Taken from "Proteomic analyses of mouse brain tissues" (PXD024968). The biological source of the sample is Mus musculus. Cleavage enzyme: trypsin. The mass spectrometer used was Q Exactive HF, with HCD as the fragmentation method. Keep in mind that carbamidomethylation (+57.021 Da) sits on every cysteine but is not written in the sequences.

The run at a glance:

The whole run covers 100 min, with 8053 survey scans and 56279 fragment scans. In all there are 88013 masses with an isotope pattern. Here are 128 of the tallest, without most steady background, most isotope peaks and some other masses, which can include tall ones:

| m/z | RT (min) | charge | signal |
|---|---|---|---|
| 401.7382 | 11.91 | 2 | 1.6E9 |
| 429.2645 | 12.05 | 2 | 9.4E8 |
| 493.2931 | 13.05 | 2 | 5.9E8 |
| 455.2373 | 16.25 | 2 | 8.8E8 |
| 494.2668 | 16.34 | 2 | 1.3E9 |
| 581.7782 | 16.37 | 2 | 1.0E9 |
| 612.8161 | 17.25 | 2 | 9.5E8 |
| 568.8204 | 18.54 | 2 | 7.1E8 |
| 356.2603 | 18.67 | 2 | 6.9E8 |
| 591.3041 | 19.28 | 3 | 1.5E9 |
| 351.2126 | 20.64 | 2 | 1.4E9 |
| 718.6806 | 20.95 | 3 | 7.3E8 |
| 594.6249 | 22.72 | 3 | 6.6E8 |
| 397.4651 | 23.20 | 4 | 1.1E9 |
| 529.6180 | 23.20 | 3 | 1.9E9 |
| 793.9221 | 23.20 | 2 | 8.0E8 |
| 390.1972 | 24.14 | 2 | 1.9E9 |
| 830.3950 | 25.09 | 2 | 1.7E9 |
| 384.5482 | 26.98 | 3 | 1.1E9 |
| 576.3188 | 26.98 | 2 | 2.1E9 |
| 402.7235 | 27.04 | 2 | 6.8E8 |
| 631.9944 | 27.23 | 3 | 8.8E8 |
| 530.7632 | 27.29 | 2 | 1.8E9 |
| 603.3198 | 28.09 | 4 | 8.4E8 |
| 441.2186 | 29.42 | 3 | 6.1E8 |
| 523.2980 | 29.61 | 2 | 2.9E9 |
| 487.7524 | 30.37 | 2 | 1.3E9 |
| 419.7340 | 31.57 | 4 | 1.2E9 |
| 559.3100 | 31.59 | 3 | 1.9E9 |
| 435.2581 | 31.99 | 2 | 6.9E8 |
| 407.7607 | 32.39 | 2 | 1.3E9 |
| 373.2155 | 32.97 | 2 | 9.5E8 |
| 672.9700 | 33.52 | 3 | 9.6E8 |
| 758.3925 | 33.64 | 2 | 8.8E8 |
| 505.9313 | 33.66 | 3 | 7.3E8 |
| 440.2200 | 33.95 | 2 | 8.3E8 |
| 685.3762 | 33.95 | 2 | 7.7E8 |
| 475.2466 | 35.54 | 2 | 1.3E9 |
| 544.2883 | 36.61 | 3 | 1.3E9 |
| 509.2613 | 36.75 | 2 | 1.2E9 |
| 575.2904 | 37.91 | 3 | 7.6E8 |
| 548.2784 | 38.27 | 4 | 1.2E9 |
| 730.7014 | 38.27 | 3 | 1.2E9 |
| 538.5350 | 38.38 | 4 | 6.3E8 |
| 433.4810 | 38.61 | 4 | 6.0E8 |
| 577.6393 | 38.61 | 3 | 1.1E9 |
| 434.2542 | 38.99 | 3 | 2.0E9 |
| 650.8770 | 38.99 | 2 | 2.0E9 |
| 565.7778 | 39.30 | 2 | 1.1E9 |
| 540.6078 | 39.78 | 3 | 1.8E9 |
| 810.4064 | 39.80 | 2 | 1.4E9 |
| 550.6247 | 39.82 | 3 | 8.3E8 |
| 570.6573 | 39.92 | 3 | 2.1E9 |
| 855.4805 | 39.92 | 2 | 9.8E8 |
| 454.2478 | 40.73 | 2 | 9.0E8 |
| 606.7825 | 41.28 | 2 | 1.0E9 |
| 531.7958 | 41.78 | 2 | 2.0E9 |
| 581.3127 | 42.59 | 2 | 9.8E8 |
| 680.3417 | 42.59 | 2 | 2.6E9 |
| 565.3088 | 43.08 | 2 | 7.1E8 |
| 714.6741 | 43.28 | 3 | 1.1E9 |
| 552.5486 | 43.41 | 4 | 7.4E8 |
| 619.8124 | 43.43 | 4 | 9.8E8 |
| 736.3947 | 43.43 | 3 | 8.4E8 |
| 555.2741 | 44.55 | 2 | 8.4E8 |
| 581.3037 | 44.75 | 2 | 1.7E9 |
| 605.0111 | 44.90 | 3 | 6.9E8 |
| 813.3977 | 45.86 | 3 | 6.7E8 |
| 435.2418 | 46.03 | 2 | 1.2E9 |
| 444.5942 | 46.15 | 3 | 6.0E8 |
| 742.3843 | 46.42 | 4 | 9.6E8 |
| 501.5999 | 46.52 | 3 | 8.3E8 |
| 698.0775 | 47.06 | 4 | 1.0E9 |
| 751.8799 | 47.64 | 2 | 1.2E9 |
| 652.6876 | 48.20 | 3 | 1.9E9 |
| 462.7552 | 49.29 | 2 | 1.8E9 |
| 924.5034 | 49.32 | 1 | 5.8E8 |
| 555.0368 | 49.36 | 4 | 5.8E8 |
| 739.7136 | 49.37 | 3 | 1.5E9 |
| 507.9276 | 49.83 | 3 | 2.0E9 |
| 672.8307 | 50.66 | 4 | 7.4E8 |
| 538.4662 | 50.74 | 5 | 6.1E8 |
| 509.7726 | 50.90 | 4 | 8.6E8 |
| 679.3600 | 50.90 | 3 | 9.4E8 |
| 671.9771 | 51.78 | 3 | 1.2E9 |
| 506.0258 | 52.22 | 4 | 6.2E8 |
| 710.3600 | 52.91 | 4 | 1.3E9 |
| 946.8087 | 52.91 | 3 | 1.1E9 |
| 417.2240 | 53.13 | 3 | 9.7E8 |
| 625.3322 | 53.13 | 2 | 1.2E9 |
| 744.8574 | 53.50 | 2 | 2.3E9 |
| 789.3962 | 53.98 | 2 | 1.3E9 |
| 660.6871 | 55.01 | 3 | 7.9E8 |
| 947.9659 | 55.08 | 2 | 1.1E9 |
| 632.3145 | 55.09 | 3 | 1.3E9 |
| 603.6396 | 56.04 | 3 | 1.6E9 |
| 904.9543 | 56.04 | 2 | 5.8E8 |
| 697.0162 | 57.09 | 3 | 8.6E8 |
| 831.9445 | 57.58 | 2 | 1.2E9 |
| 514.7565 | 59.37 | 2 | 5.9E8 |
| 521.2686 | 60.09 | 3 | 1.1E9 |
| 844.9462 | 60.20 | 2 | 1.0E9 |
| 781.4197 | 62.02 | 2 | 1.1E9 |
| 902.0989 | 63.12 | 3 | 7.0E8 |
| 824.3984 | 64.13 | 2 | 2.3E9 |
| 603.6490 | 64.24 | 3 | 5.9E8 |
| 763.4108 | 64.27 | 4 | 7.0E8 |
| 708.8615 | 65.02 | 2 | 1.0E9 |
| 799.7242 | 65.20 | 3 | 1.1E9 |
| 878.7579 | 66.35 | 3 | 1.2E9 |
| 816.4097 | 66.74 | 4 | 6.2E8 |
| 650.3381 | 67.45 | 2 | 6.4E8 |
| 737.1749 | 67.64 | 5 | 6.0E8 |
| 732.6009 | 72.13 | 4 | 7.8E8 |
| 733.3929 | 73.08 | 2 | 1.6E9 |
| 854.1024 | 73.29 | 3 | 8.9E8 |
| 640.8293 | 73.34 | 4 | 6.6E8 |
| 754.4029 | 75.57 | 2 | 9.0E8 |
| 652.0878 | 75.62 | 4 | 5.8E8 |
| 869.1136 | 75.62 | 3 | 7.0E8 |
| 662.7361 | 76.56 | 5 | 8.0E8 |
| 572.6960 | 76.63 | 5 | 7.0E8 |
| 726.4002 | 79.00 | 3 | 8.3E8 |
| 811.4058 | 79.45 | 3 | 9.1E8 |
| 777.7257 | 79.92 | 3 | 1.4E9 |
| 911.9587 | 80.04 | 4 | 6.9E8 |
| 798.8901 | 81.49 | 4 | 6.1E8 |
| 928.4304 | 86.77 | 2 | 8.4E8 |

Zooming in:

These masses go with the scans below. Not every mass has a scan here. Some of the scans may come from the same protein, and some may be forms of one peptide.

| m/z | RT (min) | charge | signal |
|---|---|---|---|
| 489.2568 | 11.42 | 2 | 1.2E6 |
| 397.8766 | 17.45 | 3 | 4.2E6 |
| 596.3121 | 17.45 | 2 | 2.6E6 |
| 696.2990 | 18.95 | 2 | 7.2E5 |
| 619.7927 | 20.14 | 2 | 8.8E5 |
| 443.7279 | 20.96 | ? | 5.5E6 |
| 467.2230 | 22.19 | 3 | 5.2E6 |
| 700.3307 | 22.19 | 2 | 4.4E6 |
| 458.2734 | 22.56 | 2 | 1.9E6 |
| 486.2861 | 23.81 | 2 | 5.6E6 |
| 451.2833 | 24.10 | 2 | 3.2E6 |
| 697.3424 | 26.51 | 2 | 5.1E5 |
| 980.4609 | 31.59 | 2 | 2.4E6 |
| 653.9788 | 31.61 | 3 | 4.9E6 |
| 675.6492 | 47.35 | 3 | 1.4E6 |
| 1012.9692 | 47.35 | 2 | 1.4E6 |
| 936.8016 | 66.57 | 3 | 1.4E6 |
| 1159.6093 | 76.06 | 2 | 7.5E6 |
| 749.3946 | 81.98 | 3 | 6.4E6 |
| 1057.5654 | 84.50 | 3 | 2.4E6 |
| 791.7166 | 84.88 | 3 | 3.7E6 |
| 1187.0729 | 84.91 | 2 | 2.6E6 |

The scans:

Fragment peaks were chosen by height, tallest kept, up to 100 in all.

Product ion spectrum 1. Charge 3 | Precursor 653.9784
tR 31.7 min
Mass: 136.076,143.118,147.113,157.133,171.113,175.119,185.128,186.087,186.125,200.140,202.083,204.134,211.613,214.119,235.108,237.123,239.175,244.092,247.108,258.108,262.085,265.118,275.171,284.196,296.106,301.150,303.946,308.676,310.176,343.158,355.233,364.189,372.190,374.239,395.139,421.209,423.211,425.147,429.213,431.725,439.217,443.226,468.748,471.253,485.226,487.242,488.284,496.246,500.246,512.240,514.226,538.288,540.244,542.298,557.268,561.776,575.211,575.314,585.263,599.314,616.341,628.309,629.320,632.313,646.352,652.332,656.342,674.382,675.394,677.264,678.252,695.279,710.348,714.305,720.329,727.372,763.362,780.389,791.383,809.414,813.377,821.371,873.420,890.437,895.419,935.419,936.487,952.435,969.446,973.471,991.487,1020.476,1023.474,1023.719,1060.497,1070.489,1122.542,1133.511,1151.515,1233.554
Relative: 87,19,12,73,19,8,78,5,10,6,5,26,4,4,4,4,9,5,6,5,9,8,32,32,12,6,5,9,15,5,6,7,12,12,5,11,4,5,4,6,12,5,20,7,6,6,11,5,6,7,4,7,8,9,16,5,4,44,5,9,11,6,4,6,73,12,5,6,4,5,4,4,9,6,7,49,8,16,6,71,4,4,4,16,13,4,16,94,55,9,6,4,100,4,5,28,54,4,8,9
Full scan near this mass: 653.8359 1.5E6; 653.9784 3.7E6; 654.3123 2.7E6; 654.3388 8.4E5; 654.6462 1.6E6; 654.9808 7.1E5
Peak annotations: {"immonium Y": 136.08, "a2": 143.12, "y1": 147.11, "b2": 171.11, "int(GQ)": 186.09, "y2-H2O": 186.13, "int(AK)": 200.14, "int(SN)": 202.08, "y2": 204.13, "int(NV)": 214.12, "int(YA)": 235.11, "int(YT-CO)": 237.12, "int(GDA)": 244.09, "int(YT-H2O)": 247.11, "int(TC)": 262.09, "int(YT)": 265.12, "y3": 275.17, "int(KGD)": 301.15, "b8^2+": 364.19, "int(AKGD)": 372.19, "y4": 374.24, "int(CYA)": 395.14, "int(YTC)": 425.15, "b5": 471.25, "y9^2+": 485.23, "b10-H2O^2+": 487.24, "y5": 488.28, "b10^2+": 496.25, "b6": 542.30, "y6": 575.31, "b7": 599.31, "y7-NH3": 629.32, "y7": 646.35, "b8-NH3": 710.35, "b8": 727.37, "y8": 809.41, "b9": 890.44, "y17^2+": 895.42, "y9": 969.45, "b10-H2O": 973.47, "b10": 991.49, "y10": 1070.49, "b11-H2O": 1133.51, "b11": 1151.52, "y11": 1233.55}
Best hit: VAKGDAGQYTCYASNVAGK
Confidence: almost certain, 99%
From: Titin (Ttn, A2ASS6)

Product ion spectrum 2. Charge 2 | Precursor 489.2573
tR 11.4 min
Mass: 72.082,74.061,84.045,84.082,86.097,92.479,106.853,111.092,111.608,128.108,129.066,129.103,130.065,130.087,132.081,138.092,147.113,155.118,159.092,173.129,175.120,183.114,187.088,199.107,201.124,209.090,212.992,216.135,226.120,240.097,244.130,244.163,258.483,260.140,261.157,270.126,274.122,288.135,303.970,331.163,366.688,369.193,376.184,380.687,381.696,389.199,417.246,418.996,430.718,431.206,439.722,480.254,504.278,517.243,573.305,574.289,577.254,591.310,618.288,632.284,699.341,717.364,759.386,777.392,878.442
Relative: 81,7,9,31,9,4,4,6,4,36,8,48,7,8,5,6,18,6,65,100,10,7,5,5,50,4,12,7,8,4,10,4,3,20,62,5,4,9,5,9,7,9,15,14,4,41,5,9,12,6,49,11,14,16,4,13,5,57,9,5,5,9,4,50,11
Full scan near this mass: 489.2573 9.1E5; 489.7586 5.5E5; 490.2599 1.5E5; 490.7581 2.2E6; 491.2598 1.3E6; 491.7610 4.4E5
Peak annotations: {"immonium V": 72.08, "immonium T": 74.06, "immonium K-NH3": 84.08, "y1-H2O": 129.10, "y1-NH3": 130.09, "y1": 147.11, "immonium W": 159.09, "a2": 173.13, "b2-H2O": 183.11, "b2": 201.12, "int(SK)": 216.14, "y2-NH3": 244.13, "int(TW-CO)": 260.14, "y2": 261.16, "int(TW-H2O)": 270.13, "int(WS)": 274.12, "int(TW)": 288.14, "int(SKD)": 331.16, "b3-H2O": 369.19, "y3": 376.18, "y6-NH3^2+": 380.69, "y6^2+": 389.20, "y7-H2O^2+": 430.72, "y7-NH3^2+": 431.21, "y7^2+": 439.72, "parent-H2O^2+": 480.25, "y4": 504.28, "int(WSKD)": 517.24, "y5-H2O": 573.31, "y5-NH3": 574.29, "y5": 591.31, "b6-H2O": 699.34, "b6": 717.36, "y6-H2O": 759.39, "y6": 777.39, "y7": 878.44}
Best hit: VTWSKDNK
Confidence: almost certain, 99%
From: Titin (Ttn, A2ASS6)

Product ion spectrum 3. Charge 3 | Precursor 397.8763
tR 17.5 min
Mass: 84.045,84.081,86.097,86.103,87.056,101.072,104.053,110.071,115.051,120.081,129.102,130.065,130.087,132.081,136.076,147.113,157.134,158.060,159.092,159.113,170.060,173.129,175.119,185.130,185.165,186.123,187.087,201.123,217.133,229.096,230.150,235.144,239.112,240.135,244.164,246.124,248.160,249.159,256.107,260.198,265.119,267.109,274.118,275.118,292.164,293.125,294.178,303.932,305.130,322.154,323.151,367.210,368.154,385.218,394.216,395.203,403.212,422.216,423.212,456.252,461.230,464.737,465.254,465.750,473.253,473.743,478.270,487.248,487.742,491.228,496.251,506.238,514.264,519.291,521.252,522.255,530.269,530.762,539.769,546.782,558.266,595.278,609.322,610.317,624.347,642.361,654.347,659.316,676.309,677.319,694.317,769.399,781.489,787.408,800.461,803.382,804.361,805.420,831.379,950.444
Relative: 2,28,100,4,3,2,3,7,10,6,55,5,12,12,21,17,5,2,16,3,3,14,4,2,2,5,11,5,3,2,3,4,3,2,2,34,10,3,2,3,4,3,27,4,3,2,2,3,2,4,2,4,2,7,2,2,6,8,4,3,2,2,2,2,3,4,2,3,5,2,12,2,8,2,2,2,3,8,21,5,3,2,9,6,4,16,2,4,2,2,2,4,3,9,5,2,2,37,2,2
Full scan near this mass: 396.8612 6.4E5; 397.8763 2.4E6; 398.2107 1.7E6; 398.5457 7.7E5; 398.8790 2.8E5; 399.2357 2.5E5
Peak annotations: {"immonium E-H2O": 84.05, "immonium K-NH3": 84.08, "immonium L/I": 86.10, "immonium H": 110.07, "y1-H2O": 129.10, "y1-NH3": 130.09, "immonium Y": 136.08, "y1": 147.11, "immonium W": 159.09, "a2": 173.13, "b2": 201.12, "y2-H2O": 230.15, "int(HT)": 239.11, "int(SW-CO)": 246.12, "y2": 248.16, "int(SW-H2O)": 256.11, "int(EH)": 267.11, "int(SW)": 274.12, "int(YK)": 292.16, "y3-H2O": 367.21, "int(EHT)": 368.15, "y3": 385.22, "b6-H2O^2+": 395.20, "y6^2+": 403.21, "y7-H2O^2+": 487.25, "y7-NH3^2+": 487.74, "y7^2+": 496.25, "y4": 514.26, "y8-H2O^2+": 530.76, "y8^2+": 539.77, "int(YKEH)": 558.27, "y5-H2O": 624.35, "y5": 642.36, "y6-H2O": 787.41, "y6": 805.42}
Best hit: ISWYKEHTK
Confidence: almost certain, 99%
From: Titin (Ttn, A2ASS6)

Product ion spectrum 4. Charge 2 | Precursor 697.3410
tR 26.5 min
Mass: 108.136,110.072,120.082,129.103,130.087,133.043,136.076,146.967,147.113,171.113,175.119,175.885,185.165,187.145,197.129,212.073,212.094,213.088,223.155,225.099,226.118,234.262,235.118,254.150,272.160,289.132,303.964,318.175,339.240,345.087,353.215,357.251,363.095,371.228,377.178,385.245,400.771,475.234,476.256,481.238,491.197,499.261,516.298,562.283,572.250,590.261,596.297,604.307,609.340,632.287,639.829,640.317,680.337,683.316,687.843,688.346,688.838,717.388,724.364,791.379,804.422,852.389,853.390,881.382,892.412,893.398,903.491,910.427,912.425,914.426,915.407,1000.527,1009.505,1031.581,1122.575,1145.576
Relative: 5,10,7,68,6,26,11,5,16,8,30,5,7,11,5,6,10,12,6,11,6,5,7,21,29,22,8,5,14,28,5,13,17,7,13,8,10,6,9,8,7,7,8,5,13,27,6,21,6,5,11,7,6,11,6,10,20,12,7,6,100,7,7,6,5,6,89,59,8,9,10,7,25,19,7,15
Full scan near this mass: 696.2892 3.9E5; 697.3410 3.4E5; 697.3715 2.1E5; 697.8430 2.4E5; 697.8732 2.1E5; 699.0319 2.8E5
Peak annotations: {"immonium C(cam)": 133.04, "y1": 175.12, "b3-H2O": 345.09, "b3": 363.10, "y3": 377.18, "int(SCKV)": 475.23, "b4": 491.20, "y9^2+": 516.30, "b5-H2O": 572.25, "b5": 590.26, "y5": 604.31, "y11^2+": 639.83, "y6": 717.39, "y7": 804.42, "y8": 903.49, "y9": 1031.58}
Best hit: DSCKVSIQVSDR
Confidence: almost certain, 99%
From: Titin (Ttn, A2ASS6)

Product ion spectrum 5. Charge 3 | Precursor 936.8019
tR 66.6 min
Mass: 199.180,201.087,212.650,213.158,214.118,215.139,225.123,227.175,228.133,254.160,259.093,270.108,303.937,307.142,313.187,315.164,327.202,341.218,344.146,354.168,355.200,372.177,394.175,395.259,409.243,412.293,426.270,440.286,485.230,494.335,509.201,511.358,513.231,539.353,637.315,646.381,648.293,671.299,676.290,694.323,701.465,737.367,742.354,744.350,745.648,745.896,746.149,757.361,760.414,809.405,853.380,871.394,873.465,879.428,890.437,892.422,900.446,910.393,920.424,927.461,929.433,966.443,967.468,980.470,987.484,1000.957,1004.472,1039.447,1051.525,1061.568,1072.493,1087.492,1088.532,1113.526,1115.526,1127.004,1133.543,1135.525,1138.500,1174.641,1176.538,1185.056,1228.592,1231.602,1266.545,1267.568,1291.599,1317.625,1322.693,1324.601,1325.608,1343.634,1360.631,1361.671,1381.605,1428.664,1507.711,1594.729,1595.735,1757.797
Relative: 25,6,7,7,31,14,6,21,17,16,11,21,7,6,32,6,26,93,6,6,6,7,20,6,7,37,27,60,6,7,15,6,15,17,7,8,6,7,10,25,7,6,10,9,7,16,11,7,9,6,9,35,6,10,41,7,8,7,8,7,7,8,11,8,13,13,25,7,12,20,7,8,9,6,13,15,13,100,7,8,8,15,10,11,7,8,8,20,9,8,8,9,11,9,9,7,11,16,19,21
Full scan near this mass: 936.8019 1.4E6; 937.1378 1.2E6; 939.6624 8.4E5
Peak annotations: {"a2": 199.18, "int(NV)": 214.12, "b2": 227.18, "int(IN)": 228.13, "int(PGD)": 270.11, "y2": 307.14, "int(NVV)": 313.19, "int(INV)": 327.20, "b3": 341.22, "y3": 394.18, "a4": 412.29, "int(INVV)": 426.27, "b4": 440.29, "y4": 509.20, "a5": 511.36, "int(PGDSGV)": 513.23, "b5": 539.35, "y6": 694.32, "y8": 890.44, "y16-NH3^2+": 920.42, "y18^2+": 1000.96, "y9": 1004.47, "y10-NH3": 1115.53, "y21-NH3^2+": 1127.00, "y21^2+": 1135.53, "y22-NH3^2+": 1176.54, "y22^2+": 1185.06, "y11": 1231.60, "y24^2+": 1291.60, "y12-NH3": 1343.63, "y12": 1360.63, "y13": 1507.71, "y14": 1594.73, "y14 isotope": 1595.74, "y15": 1757.80}
Best hit: IINVVPGDSGVYSFEVQNPVGKDSCK
Confidence: almost certain, 99%
From: Titin (Ttn, A2ASS6)

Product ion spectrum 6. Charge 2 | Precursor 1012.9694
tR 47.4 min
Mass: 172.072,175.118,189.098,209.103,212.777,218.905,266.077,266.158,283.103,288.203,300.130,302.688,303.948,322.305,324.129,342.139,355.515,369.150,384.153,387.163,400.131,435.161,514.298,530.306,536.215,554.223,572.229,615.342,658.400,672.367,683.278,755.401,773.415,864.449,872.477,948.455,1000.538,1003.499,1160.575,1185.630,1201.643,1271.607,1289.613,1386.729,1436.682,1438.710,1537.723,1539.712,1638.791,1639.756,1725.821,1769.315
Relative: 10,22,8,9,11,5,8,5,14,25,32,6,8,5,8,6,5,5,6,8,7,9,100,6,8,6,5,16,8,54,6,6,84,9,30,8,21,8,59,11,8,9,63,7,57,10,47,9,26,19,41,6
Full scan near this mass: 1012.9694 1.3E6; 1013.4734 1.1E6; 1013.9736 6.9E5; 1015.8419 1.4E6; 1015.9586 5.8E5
Peak annotations: {"b2": 172.07, "y1": 175.12, "b3-NH3": 283.10, "y2": 288.20, "b3": 300.13, "b4-H2O": 369.15, "b4": 387.16, "y4": 514.30, "b6-NH3": 572.23, "y5": 615.34, "y6": 672.37, "y7-H2O": 755.40, "y7": 773.42, "y8": 872.48, "y9": 1000.54, "y10": 1160.58, "y11-H2O": 1271.61, "y11": 1289.61, "y12": 1436.68, "y13": 1537.72, "y14": 1638.79, "y15": 1725.82}
Best hit: NGQSTTFECQVTGTPEIR
Confidence: almost certain, 99%
From: Titin (Ttn, A2ASS6)

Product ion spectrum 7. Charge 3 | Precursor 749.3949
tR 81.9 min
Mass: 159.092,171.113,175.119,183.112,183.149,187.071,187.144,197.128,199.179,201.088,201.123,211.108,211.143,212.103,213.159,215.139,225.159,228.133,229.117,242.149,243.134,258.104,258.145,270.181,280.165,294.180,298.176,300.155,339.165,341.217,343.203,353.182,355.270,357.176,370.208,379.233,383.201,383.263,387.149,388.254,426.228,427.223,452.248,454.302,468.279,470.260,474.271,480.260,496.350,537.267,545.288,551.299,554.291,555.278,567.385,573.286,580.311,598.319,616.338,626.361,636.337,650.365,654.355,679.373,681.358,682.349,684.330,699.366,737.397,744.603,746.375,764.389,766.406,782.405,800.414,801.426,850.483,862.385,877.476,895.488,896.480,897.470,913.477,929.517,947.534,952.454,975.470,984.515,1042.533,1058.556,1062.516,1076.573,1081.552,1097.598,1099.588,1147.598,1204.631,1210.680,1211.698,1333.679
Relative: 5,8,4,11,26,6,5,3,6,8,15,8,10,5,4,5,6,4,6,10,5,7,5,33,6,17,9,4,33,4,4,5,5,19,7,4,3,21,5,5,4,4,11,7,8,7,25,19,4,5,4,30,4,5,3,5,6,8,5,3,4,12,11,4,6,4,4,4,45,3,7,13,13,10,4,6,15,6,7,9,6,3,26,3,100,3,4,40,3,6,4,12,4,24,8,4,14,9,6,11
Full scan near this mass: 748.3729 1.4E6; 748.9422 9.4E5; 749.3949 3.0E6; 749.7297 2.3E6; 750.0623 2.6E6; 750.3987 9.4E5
Peak annotations: {"immonium W": 159.09, "int(VA)": 171.11, "int(PI-CO)": 183.15, "int(EG)": 187.07, "int(TI-CO)": 187.14, "int(TI-H2O)": 197.13, "int(AE)": 201.09, "a2": 201.12, "b2-H2O": 211.11, "int(PI)": 211.14, "int(TI)": 215.14, "int(VQ)": 228.13, "b2": 229.12, "int(QL)": 242.15, "int(IE)": 243.13, "int(SVA)": 258.15, "int(PIS-H2O)": 280.17, "y2": 294.18, "int(PIS)": 298.18, "int(IEG)": 300.16, "b3-H2O": 339.17, "int(VQL)": 341.22, "b3": 357.18, "int(QLQ)": 370.21, "int(EGAE)": 387.15, "b4-H2O": 452.25, "int(PISVA)": 468.28, "b4": 470.26, "y8^2+": 474.27, "y3": 480.26, "y4": 551.30, "b5-H2O": 580.31, "b5": 598.32, "y5": 650.37, "b6-H2O": 681.36, "b6": 699.37, "y6": 737.40, "b7-H2O": 782.41, "b7": 800.41, "y7": 850.48, "b8-H2O": 895.49, "b8-NH3": 896.48, "y8-H2O": 929.52, "y8": 947.53, "b9": 1042.53, "y9-H2O": 1058.56, "y9": 1076.57, "b10-H2O": 1081.55, "y11": 1204.63, "y12": 1333.68}
Best hit: EVQLQTTIEGAEPISVAWFK
Confidence: almost certain, 99%
From: Titin (Ttn, A2ASS6)

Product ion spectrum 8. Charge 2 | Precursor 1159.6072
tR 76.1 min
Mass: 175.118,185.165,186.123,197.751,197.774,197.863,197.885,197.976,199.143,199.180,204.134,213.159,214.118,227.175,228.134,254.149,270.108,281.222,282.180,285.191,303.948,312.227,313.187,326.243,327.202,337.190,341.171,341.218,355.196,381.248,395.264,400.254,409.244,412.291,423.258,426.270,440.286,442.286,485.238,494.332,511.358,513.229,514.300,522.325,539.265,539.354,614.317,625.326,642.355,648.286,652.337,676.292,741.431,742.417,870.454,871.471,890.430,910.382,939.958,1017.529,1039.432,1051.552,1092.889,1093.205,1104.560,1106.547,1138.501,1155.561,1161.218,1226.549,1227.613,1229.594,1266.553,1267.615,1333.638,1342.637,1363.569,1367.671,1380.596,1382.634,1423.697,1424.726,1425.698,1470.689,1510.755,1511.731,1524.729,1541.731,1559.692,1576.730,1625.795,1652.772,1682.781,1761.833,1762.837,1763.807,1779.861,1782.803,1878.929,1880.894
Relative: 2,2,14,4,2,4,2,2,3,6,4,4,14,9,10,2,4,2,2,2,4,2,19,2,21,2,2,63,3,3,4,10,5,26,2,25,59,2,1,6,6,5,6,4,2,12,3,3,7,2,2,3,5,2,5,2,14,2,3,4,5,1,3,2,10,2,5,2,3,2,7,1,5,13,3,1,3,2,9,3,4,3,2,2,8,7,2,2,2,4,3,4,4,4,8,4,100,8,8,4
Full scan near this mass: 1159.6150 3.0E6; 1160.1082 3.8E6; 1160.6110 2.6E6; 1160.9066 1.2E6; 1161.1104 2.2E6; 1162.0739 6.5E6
Compared with scan 5, the neutral mass is about 490.18 Da lighter. Recurring here: scan 5's b2, b3, b4 and b5. Moved by the same mass: scan 5's y6 to 204.13 (y2 here), y8 to 400.25 (y4 here), y9 to 514.30 (y5 here), y11 to 741.43 (y7 here), y12 to 870.45 (y8 here).
Peak annotations: {"y2-H2O": 186.12, "int(VV)": 199.14, "a2": 199.18, "y2": 204.13, "int(NV)": 214.12, "b2": 227.18, "int(IN)": 228.13, "int(VPG)": 254.15, "int(PGD)": 270.11, "y3-H2O": 285.19, "int(NVV)": 313.19, "int(INV)": 327.20, "b3": 341.22, "y4": 400.25, "a4": 412.29, "b4-NH3": 423.26, "int(INVV)": 426.27, "b4": 440.29, "a5": 511.36, "int(PGDSGV)": 513.23, "y5": 514.30, "b5-NH3": 522.33, "b5": 539.35, "y6-NH3": 625.33, "y6": 642.36, "y7": 741.43, "y8": 870.45, "y17^2+": 890.43, "y18^2+": 939.96, "y9": 1017.53, "y10": 1104.56, "y11": 1267.62, "y13": 1423.70, "y14": 1510.76, "y15": 1625.80, "y16": 1682.78, "y17-H2O": 1761.83, "y17-NH3": 1762.84, "y17": 1779.86, "y18": 1878.93}
Best hit: IINVVPGDSGVYSFEVQNPVGK
Confidence: almost certain, 99%
From: Titin (Ttn, A2ASS6)

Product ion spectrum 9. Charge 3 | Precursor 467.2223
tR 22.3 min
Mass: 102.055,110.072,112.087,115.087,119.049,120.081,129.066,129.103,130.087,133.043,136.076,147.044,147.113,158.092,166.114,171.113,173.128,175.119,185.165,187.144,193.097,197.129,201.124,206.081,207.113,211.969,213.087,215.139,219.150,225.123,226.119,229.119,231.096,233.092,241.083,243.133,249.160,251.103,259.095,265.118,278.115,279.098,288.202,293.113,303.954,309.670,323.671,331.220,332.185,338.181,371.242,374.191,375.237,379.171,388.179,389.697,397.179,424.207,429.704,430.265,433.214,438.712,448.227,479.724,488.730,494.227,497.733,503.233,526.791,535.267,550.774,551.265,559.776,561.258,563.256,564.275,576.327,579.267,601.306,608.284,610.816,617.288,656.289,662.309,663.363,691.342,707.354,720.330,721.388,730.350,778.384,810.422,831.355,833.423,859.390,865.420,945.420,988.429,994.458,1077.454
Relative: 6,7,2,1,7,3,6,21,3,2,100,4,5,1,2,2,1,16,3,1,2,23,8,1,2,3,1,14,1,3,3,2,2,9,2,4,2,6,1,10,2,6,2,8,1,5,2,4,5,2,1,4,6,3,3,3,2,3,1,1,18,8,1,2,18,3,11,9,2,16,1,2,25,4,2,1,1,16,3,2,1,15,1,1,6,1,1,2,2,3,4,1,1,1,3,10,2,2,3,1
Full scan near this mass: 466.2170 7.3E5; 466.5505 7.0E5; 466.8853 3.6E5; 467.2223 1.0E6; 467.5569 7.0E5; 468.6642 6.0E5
Peak annotations: {"a1": 102.06, "immonium R-NH3": 112.09, "immonium C(cam)": 133.04, "immonium Y": 136.08, "y1-NH3": 158.09, "int(SI-CO)": 173.13, "y1": 175.12, "int(SI)": 201.12, "a2": 215.14, "b2-H2O": 225.12, "b2": 243.13, "int(YE-CO)": 265.12, "y2": 288.20, "int(YE)": 293.11, "y5-NH3^2+": 323.67, "y5^2+": 332.19, "y3": 375.24, "y6^2+": 389.70, "y7-H2O^2+": 424.21, "y7^2+": 433.21, "y8-H2O^2+": 488.73, "y8^2+": 497.73, "y4": 535.27, "y9^2+": 579.27, "y5": 663.36, "y6": 778.38, "y7": 865.42, "y8": 994.46}
Best hit: EIYESDKCSIR
Confidence: almost certain, 99%
From: Titin (Ttn, A2ASS6)

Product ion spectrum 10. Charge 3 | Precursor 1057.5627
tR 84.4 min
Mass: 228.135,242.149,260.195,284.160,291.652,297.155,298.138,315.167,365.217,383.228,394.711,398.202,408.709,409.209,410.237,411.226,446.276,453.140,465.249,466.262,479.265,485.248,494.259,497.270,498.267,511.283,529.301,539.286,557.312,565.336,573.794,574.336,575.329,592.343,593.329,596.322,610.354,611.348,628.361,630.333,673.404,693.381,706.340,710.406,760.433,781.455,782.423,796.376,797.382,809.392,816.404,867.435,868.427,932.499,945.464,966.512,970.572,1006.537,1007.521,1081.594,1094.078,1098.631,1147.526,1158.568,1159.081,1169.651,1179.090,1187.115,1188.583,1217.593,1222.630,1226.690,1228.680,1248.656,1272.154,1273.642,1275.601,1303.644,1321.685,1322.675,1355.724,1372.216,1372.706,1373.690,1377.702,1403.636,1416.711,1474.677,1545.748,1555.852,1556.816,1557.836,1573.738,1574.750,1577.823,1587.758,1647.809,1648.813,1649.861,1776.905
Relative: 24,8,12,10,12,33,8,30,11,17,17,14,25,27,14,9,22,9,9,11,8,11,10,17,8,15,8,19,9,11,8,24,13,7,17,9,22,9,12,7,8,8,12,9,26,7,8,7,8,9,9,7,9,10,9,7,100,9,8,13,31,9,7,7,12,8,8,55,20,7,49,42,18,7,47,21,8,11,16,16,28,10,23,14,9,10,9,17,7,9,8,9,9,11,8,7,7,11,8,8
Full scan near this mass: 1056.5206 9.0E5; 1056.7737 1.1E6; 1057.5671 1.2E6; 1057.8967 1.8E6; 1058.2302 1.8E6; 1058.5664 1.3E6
Peak annotations: {"b2": 228.14, "int(LQ)": 242.15, "y2": 260.20, "b3-H2O": 297.16, "b3-NH3": 298.14, "b3": 315.17, "b4-H2O": 410.24, "b4-NH3": 411.23, "y3": 446.28, "b5-H2O": 511.28, "b5": 529.30, "y4-NH3": 557.31, "y4": 574.34, "b6-H2O": 610.35, "b6-NH3": 611.35, "b6": 628.36, "y5": 673.40, "b7-NH3": 710.41, "y6": 760.43, "b8-NH3": 781.46, "b10-H2O": 966.51, "y8": 970.57, "b11": 1081.59, "y20^2+": 1094.08, "y9": 1098.63, "y10": 1169.65, "y22^2+": 1187.12, "y23^2+": 1222.63, "y11": 1226.69, "y24^2+": 1272.15, "b13": 1303.64, "y25^2+": 1321.69, "y12": 1355.72, "y26^2+": 1372.22, "y26^2+ isotope": 1372.71, "b14": 1416.71, "y14": 1555.85}
Best hit: LNSLTVVAGEPAELQASIEGAQPISVQWLK plus a sodium ion in place of a proton (+21.982 Da), site not determined
Confidence: highly likely, 90%
From: Titin (Ttn, A2ASS6)

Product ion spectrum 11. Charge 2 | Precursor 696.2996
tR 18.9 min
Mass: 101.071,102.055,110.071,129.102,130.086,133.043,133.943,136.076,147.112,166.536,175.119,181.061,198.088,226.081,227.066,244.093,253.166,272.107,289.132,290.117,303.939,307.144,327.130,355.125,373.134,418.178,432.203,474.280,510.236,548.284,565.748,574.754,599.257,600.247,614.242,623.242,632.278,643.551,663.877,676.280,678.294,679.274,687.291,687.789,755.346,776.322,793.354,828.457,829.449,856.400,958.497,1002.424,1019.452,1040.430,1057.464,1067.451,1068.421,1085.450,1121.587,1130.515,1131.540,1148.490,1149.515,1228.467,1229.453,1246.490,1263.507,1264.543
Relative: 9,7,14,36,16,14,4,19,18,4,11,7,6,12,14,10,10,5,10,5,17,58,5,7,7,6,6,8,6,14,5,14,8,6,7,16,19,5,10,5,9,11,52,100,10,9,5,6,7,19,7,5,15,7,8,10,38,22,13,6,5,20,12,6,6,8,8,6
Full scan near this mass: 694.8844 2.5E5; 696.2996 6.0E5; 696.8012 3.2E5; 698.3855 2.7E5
Peak annotations: {"a1": 101.07, "immonium E": 102.06, "y1-H2O": 129.10, "y1-NH3": 130.09, "immonium C(cam)": 133.04, "immonium Y": 136.08, "y1": 147.11, "b2-H2O": 226.08, "b2-NH3": 227.07, "b2": 244.09, "y2-H2O": 289.13, "y2-NH3": 290.12, "y2": 307.14, "b3-H2O": 355.13, "b3": 373.13, "y3-H2O": 418.18, "y7^2+": 510.24, "y8-H2O^2+": 565.75, "y8^2+": 574.75, "y4": 599.26, "b9-H2O^2+": 614.24, "b9^2+": 623.24, "y9^2+": 632.28, "parent-H2O^2+": 687.29, "parent-NH3^2+": 687.79, "y5": 755.35, "b6-NH3": 776.32, "b6": 793.35, "y6": 856.40, "y7-NH3": 1002.42, "y7": 1019.45, "b8-H2O": 1067.45, "b8-NH3": 1068.42, "b8": 1085.45, "y8-H2O": 1130.52, "y8": 1148.49, "b9-NH3": 1228.47, "y9-NH3": 1246.49, "y9": 1263.51}
Best hit: QDEYTRYECK
Confidence: almost certain, 99%
From: Titin (Ttn, A2ASS6)

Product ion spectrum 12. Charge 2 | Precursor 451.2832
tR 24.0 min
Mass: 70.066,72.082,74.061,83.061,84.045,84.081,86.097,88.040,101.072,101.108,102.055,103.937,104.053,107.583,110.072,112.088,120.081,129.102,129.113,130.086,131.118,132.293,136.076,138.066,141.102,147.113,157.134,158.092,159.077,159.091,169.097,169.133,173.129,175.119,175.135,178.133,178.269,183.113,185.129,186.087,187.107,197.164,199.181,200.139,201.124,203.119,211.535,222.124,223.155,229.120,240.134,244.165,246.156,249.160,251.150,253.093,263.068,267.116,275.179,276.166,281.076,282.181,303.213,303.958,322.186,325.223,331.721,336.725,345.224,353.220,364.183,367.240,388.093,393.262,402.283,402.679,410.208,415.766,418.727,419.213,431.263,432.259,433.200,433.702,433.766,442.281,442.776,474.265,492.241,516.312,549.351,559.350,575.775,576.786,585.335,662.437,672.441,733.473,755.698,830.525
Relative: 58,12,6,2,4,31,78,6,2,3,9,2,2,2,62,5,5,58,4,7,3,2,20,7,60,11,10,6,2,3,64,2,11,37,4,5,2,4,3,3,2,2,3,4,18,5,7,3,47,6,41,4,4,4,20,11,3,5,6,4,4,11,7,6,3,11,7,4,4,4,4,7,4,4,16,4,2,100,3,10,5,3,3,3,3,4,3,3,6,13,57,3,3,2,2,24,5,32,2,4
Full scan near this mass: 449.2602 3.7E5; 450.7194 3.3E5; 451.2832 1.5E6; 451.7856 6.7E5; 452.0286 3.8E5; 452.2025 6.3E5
Peak annotations: {"immonium P": 70.07, "immonium V": 72.08, "immonium K-NH3": 84.08, "immonium L/I": 86.10, "immonium K": 101.11, "immonium R-NH3": 112.09, "immonium F": 120.08, "immonium R": 129.11, "a2": 141.10, "int(AI-CO)": 157.13, "y1-NH3": 158.09, "b2": 169.10, "y1": 175.12, "int(AI)": 185.13, "b3-H2O": 222.12, "b3": 240.13, "y4^2+": 275.18, "int(PAI)": 282.18, "y2": 303.21, "a4": 325.22, "y5^2+": 331.72, "b4": 353.22, "y6^2+": 367.24, "y3": 402.28, "y7^2+": 415.77, "int(AIFV)": 431.26, "parent-H2O^2+": 442.28, "parent-NH3^2+": 442.78, "y4": 549.35, "y5": 662.44, "y6": 733.47, "y7": 830.53}
Best hit: APAIFVKR
Confidence: almost certain, 99%
From: Titin (Ttn, A2ASS6)

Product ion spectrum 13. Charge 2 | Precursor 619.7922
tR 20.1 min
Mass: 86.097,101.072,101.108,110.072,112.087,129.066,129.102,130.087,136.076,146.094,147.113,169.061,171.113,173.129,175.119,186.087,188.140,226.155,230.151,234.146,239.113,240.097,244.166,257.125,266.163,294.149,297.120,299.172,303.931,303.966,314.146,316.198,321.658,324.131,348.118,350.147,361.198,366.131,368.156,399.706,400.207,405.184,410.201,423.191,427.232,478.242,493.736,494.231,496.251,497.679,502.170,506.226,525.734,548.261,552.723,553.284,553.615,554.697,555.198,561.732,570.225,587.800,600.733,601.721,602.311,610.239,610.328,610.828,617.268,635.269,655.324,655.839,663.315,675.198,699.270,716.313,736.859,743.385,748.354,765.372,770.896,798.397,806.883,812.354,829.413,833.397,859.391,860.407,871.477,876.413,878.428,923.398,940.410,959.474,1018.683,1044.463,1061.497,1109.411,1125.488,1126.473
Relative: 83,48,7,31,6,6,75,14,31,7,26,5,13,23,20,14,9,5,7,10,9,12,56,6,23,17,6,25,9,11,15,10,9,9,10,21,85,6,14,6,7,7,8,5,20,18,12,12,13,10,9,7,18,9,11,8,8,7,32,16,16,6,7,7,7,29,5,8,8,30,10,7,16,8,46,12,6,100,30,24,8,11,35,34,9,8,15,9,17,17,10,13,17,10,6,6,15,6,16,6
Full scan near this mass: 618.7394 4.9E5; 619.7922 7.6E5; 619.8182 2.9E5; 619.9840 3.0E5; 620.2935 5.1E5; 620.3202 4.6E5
Peak annotations: {"immonium L/I": 86.10, "immonium Q": 101.07, "immonium K": 101.11, "y1-H2O": 129.10, "y1-NH3": 130.09, "y1": 147.11, "b2": 171.11, "y2-CH4SO": 230.15, "y2": 294.15, "b3": 299.17, "int(GQQ)": 314.15, "y3-H2O": 405.18, "b4-NH3": 410.20, "y3": 423.19, "b4": 427.23, "y4-CH4SO": 506.23, "y8-H2O^2+": 525.73, "y4": 570.23, "y5-CH4SO": 635.27, "y5": 699.27, "y6-CH4SO": 748.35, "y6": 812.35, "y7-CH4SO": 876.41, "y7-NH3": 923.40, "y7": 940.41, "y9-CH4SO": 1061.50, "y9": 1125.49}
Best hit: IGQQIEM[Oxidation]EM[Oxidation]K
Confidence: almost certain, 99%
From: Titin (Ttn, A2ASS6)

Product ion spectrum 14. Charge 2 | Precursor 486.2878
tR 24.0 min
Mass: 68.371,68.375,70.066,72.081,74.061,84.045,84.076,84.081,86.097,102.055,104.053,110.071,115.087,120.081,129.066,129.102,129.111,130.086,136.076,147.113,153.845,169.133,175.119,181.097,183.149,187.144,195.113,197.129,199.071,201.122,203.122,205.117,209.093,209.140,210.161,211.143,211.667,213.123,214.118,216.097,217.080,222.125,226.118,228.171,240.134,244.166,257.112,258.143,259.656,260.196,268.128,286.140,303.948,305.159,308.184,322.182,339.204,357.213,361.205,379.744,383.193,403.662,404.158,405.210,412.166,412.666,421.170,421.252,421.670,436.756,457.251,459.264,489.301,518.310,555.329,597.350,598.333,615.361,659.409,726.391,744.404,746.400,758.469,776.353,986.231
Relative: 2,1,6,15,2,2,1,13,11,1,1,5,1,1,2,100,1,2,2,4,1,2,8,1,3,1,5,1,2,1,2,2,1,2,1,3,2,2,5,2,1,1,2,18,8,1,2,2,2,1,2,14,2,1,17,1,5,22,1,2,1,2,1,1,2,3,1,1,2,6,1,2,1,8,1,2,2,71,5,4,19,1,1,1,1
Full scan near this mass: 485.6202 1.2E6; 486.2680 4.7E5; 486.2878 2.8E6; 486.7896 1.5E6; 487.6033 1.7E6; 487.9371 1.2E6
Peak annotations: {"immonium P": 70.07, "immonium V": 72.08, "immonium E-H2O": 84.05, "immonium K-NH3": 84.08, "immonium E": 102.06, "immonium F": 120.08, "int(PV-CO)": 169.13, "y1": 175.12, "int(PP)": 195.11, "int(PV)": 197.13, "b2-H2O": 210.16, "b2-NH3": 211.14, "b2": 228.17, "int(KE-H2O)": 240.13, "int(KE)": 258.14, "y4^2+": 259.66, "y2-NH3": 305.16, "y5^2+": 308.18, "b3-H2O": 339.20, "b3": 357.21, "y3": 421.25, "y7^2+": 436.76, "y4": 518.31, "y5-NH3": 598.33, "y5": 615.36, "y6-H2O": 726.39, "y6": 744.40}
Best hit: VKEPPVFR
Confidence: almost certain, 99%
From: Titin (Ttn, A2ASS6)
Likely co-fragmented peptide: GGVVGIKVDK/2 at m/z 486.30, with y1 147.11, b3 214.12, y3 361.21, y4 489.30, y6 659.41

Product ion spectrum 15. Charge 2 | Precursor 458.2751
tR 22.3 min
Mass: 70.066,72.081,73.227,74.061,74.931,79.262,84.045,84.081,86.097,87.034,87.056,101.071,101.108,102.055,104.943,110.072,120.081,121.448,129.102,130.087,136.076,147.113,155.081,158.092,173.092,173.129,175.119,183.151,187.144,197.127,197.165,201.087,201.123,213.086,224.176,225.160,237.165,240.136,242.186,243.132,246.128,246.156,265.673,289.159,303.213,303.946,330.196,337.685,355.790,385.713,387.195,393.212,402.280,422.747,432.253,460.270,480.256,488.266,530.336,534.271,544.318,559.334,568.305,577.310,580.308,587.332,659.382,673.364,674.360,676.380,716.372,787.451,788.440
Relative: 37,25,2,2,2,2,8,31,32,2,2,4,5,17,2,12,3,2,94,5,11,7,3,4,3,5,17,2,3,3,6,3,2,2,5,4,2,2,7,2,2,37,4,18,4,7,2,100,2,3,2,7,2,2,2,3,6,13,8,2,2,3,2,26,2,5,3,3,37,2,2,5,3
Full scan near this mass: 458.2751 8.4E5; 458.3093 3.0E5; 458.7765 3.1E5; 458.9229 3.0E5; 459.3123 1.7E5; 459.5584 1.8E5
Peak annotations: {"immonium P": 70.07, "immonium K-NH3": 84.08, "immonium L/I": 86.10, "a1": 101.11, "immonium F": 120.08, "y1-NH3": 158.09, "y1": 175.12, "b2-H2O": 224.18, "b2-NH3": 225.16, "b2": 242.19, "y2": 246.16, "y5^2+": 289.16, "y6^2+": 337.69, "y7-NH3^2+": 385.71, "y4": 480.26, "y5": 577.31, "y6": 674.36, "y7": 787.45}
Best hit: KLPPSFAR
Confidence: almost certain, 99%
From: Titin (Ttn, A2ASS6)
Likely co-fragmented peptide: RMSLVEEGAVKR/3 at m/z 458.92, with y2 303.21, y3 402.28, b4 488.27, b5 587.33, y6 659.38, b6 716.37

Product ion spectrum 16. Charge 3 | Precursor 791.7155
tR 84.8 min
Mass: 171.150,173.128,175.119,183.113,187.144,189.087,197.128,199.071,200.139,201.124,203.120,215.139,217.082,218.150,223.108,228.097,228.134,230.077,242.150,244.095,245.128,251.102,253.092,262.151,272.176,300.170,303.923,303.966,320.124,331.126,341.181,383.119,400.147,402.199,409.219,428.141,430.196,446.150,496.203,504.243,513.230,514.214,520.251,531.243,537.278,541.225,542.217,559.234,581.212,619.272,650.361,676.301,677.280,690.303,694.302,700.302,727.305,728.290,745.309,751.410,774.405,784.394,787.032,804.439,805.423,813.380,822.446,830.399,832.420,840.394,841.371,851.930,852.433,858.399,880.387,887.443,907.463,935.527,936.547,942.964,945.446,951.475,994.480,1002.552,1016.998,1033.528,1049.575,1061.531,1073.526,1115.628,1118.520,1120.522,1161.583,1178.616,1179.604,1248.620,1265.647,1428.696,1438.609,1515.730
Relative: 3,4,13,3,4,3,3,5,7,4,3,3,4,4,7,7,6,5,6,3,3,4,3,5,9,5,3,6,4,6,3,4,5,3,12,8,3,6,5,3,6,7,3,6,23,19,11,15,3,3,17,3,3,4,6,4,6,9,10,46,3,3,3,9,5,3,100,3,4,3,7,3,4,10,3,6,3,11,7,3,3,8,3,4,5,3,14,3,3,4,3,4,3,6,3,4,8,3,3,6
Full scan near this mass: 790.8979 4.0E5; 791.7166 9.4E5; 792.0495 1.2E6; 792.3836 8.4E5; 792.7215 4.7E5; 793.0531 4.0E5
Peak annotations: {"int(IS-CO)": 173.13, "y1": 175.12, "int(IS-H2O)": 183.11, "int(TL-CO)": 187.14, "a2": 189.09, "int(TL-H2O)": 197.13, "b2-H2O": 199.07, "int(NI-CO)": 200.14, "int(IS)": 201.12, "int(TL)": 215.14, "b2": 217.08, "int(SY-CO)": 223.11, "int(NI)": 228.13, "int(DN)": 230.08, "int(LQ)": 242.15, "int(EN)": 244.10, "y2-NH3": 245.13, "int(SY)": 251.10, "y2": 262.15, "int(IW-CO)": 272.18, "int(IW)": 300.17, "int(SEN)": 331.13, "y3": 409.22, "b4-H2O": 428.14, "int(SDNI)": 430.20, "b4": 446.15, "y4-NH3": 520.25, "a5": 531.24, "y4": 537.28, "b5-H2O": 541.23, "b5": 559.23, "y5": 650.36, "b6-H2O": 727.31, "b6-NH3": 728.29, "b6": 745.31, "y6": 751.41, "y7-H2O": 804.44, "y7-NH3": 805.42, "y7": 822.45, "a7": 830.40, "b7-H2O": 840.39, "b7-NH3": 841.37, "b7": 858.40, "y8": 935.53, "y9": 1049.58, "y10-NH3": 1161.58, "y10": 1178.62, "y11-NH3": 1248.62, "y11": 1265.65, "b12": 1438.61, "y13": 1515.73}
Best hit: ESDNIWISYSENIATLQFSR
Confidence: almost certain, 99%
From: Titin (Ttn, A2ASS6)

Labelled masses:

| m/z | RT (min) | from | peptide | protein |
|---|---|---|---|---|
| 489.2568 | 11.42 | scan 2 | VTWSKDNK | Ttn |
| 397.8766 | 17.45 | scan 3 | ISWYKEHTK | Ttn |
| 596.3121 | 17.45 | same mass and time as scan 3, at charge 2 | ISWYKEHTK | Ttn |
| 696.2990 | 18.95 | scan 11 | QDEYTRYECK | Ttn |
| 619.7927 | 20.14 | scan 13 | IGQQIEM[Oxidation]EM[Oxidation]K | Ttn |
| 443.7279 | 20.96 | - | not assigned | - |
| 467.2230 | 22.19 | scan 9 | EIYESDKCSIR | Ttn |
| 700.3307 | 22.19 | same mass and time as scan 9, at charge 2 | EIYESDKCSIR | Ttn |
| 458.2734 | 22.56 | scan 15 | KLPPSFAR | Ttn |
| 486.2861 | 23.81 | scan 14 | VKEPPVFR | Ttn |
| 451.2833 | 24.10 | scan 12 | APAIFVKR | Ttn |
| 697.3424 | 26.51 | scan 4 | DSCKVSIQVSDR | Ttn |
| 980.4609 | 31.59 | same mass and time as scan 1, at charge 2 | VAKGDAGQYTCYASNVAGK | Ttn |
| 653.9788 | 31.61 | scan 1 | VAKGDAGQYTCYASNVAGK | Ttn |
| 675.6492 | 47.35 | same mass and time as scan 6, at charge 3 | NGQSTTFECQVTGTPEIR | Ttn |
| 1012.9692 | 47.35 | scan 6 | NGQSTTFECQVTGTPEIR | Ttn |
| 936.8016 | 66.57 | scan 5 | IINVVPGDSGVYSFEVQNPVGKDSCK | Ttn |
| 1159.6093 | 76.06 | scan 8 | IINVVPGDSGVYSFEVQNPVGK | Ttn |
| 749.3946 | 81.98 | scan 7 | EVQLQTTIEGAEPISVAWFK | Ttn |
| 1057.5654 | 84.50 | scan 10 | LNSLTVVAGEPAELQASIEGAQPISVQWLK with a sodium ion in place of a proton (+21.982 Da); the site is not settled | Ttn |
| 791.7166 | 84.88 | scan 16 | ESDNIWISYSENIATLQFSR | Ttn |
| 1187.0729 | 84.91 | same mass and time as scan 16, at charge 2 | ESDNIWISYSENIATLQFSR | Ttn |

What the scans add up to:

- Scans 1, 2, 3, 4, 5, 6, 7, 8, 9, 10, 11, 12, 13, 14, 15 and 16: 16 peptides of Titin (Ttn, A2ASS6). These scans cover residues 3450-3459, 4383-4393, 5763-5780, 6504-6533, 7190-7197, 7939-7947, 8001-8008, 8162-8180, 8207-8216, 8283-8290, 8396-8415, 8423-8442, 8533-8566 and 8754-8761 of its 35213 residues.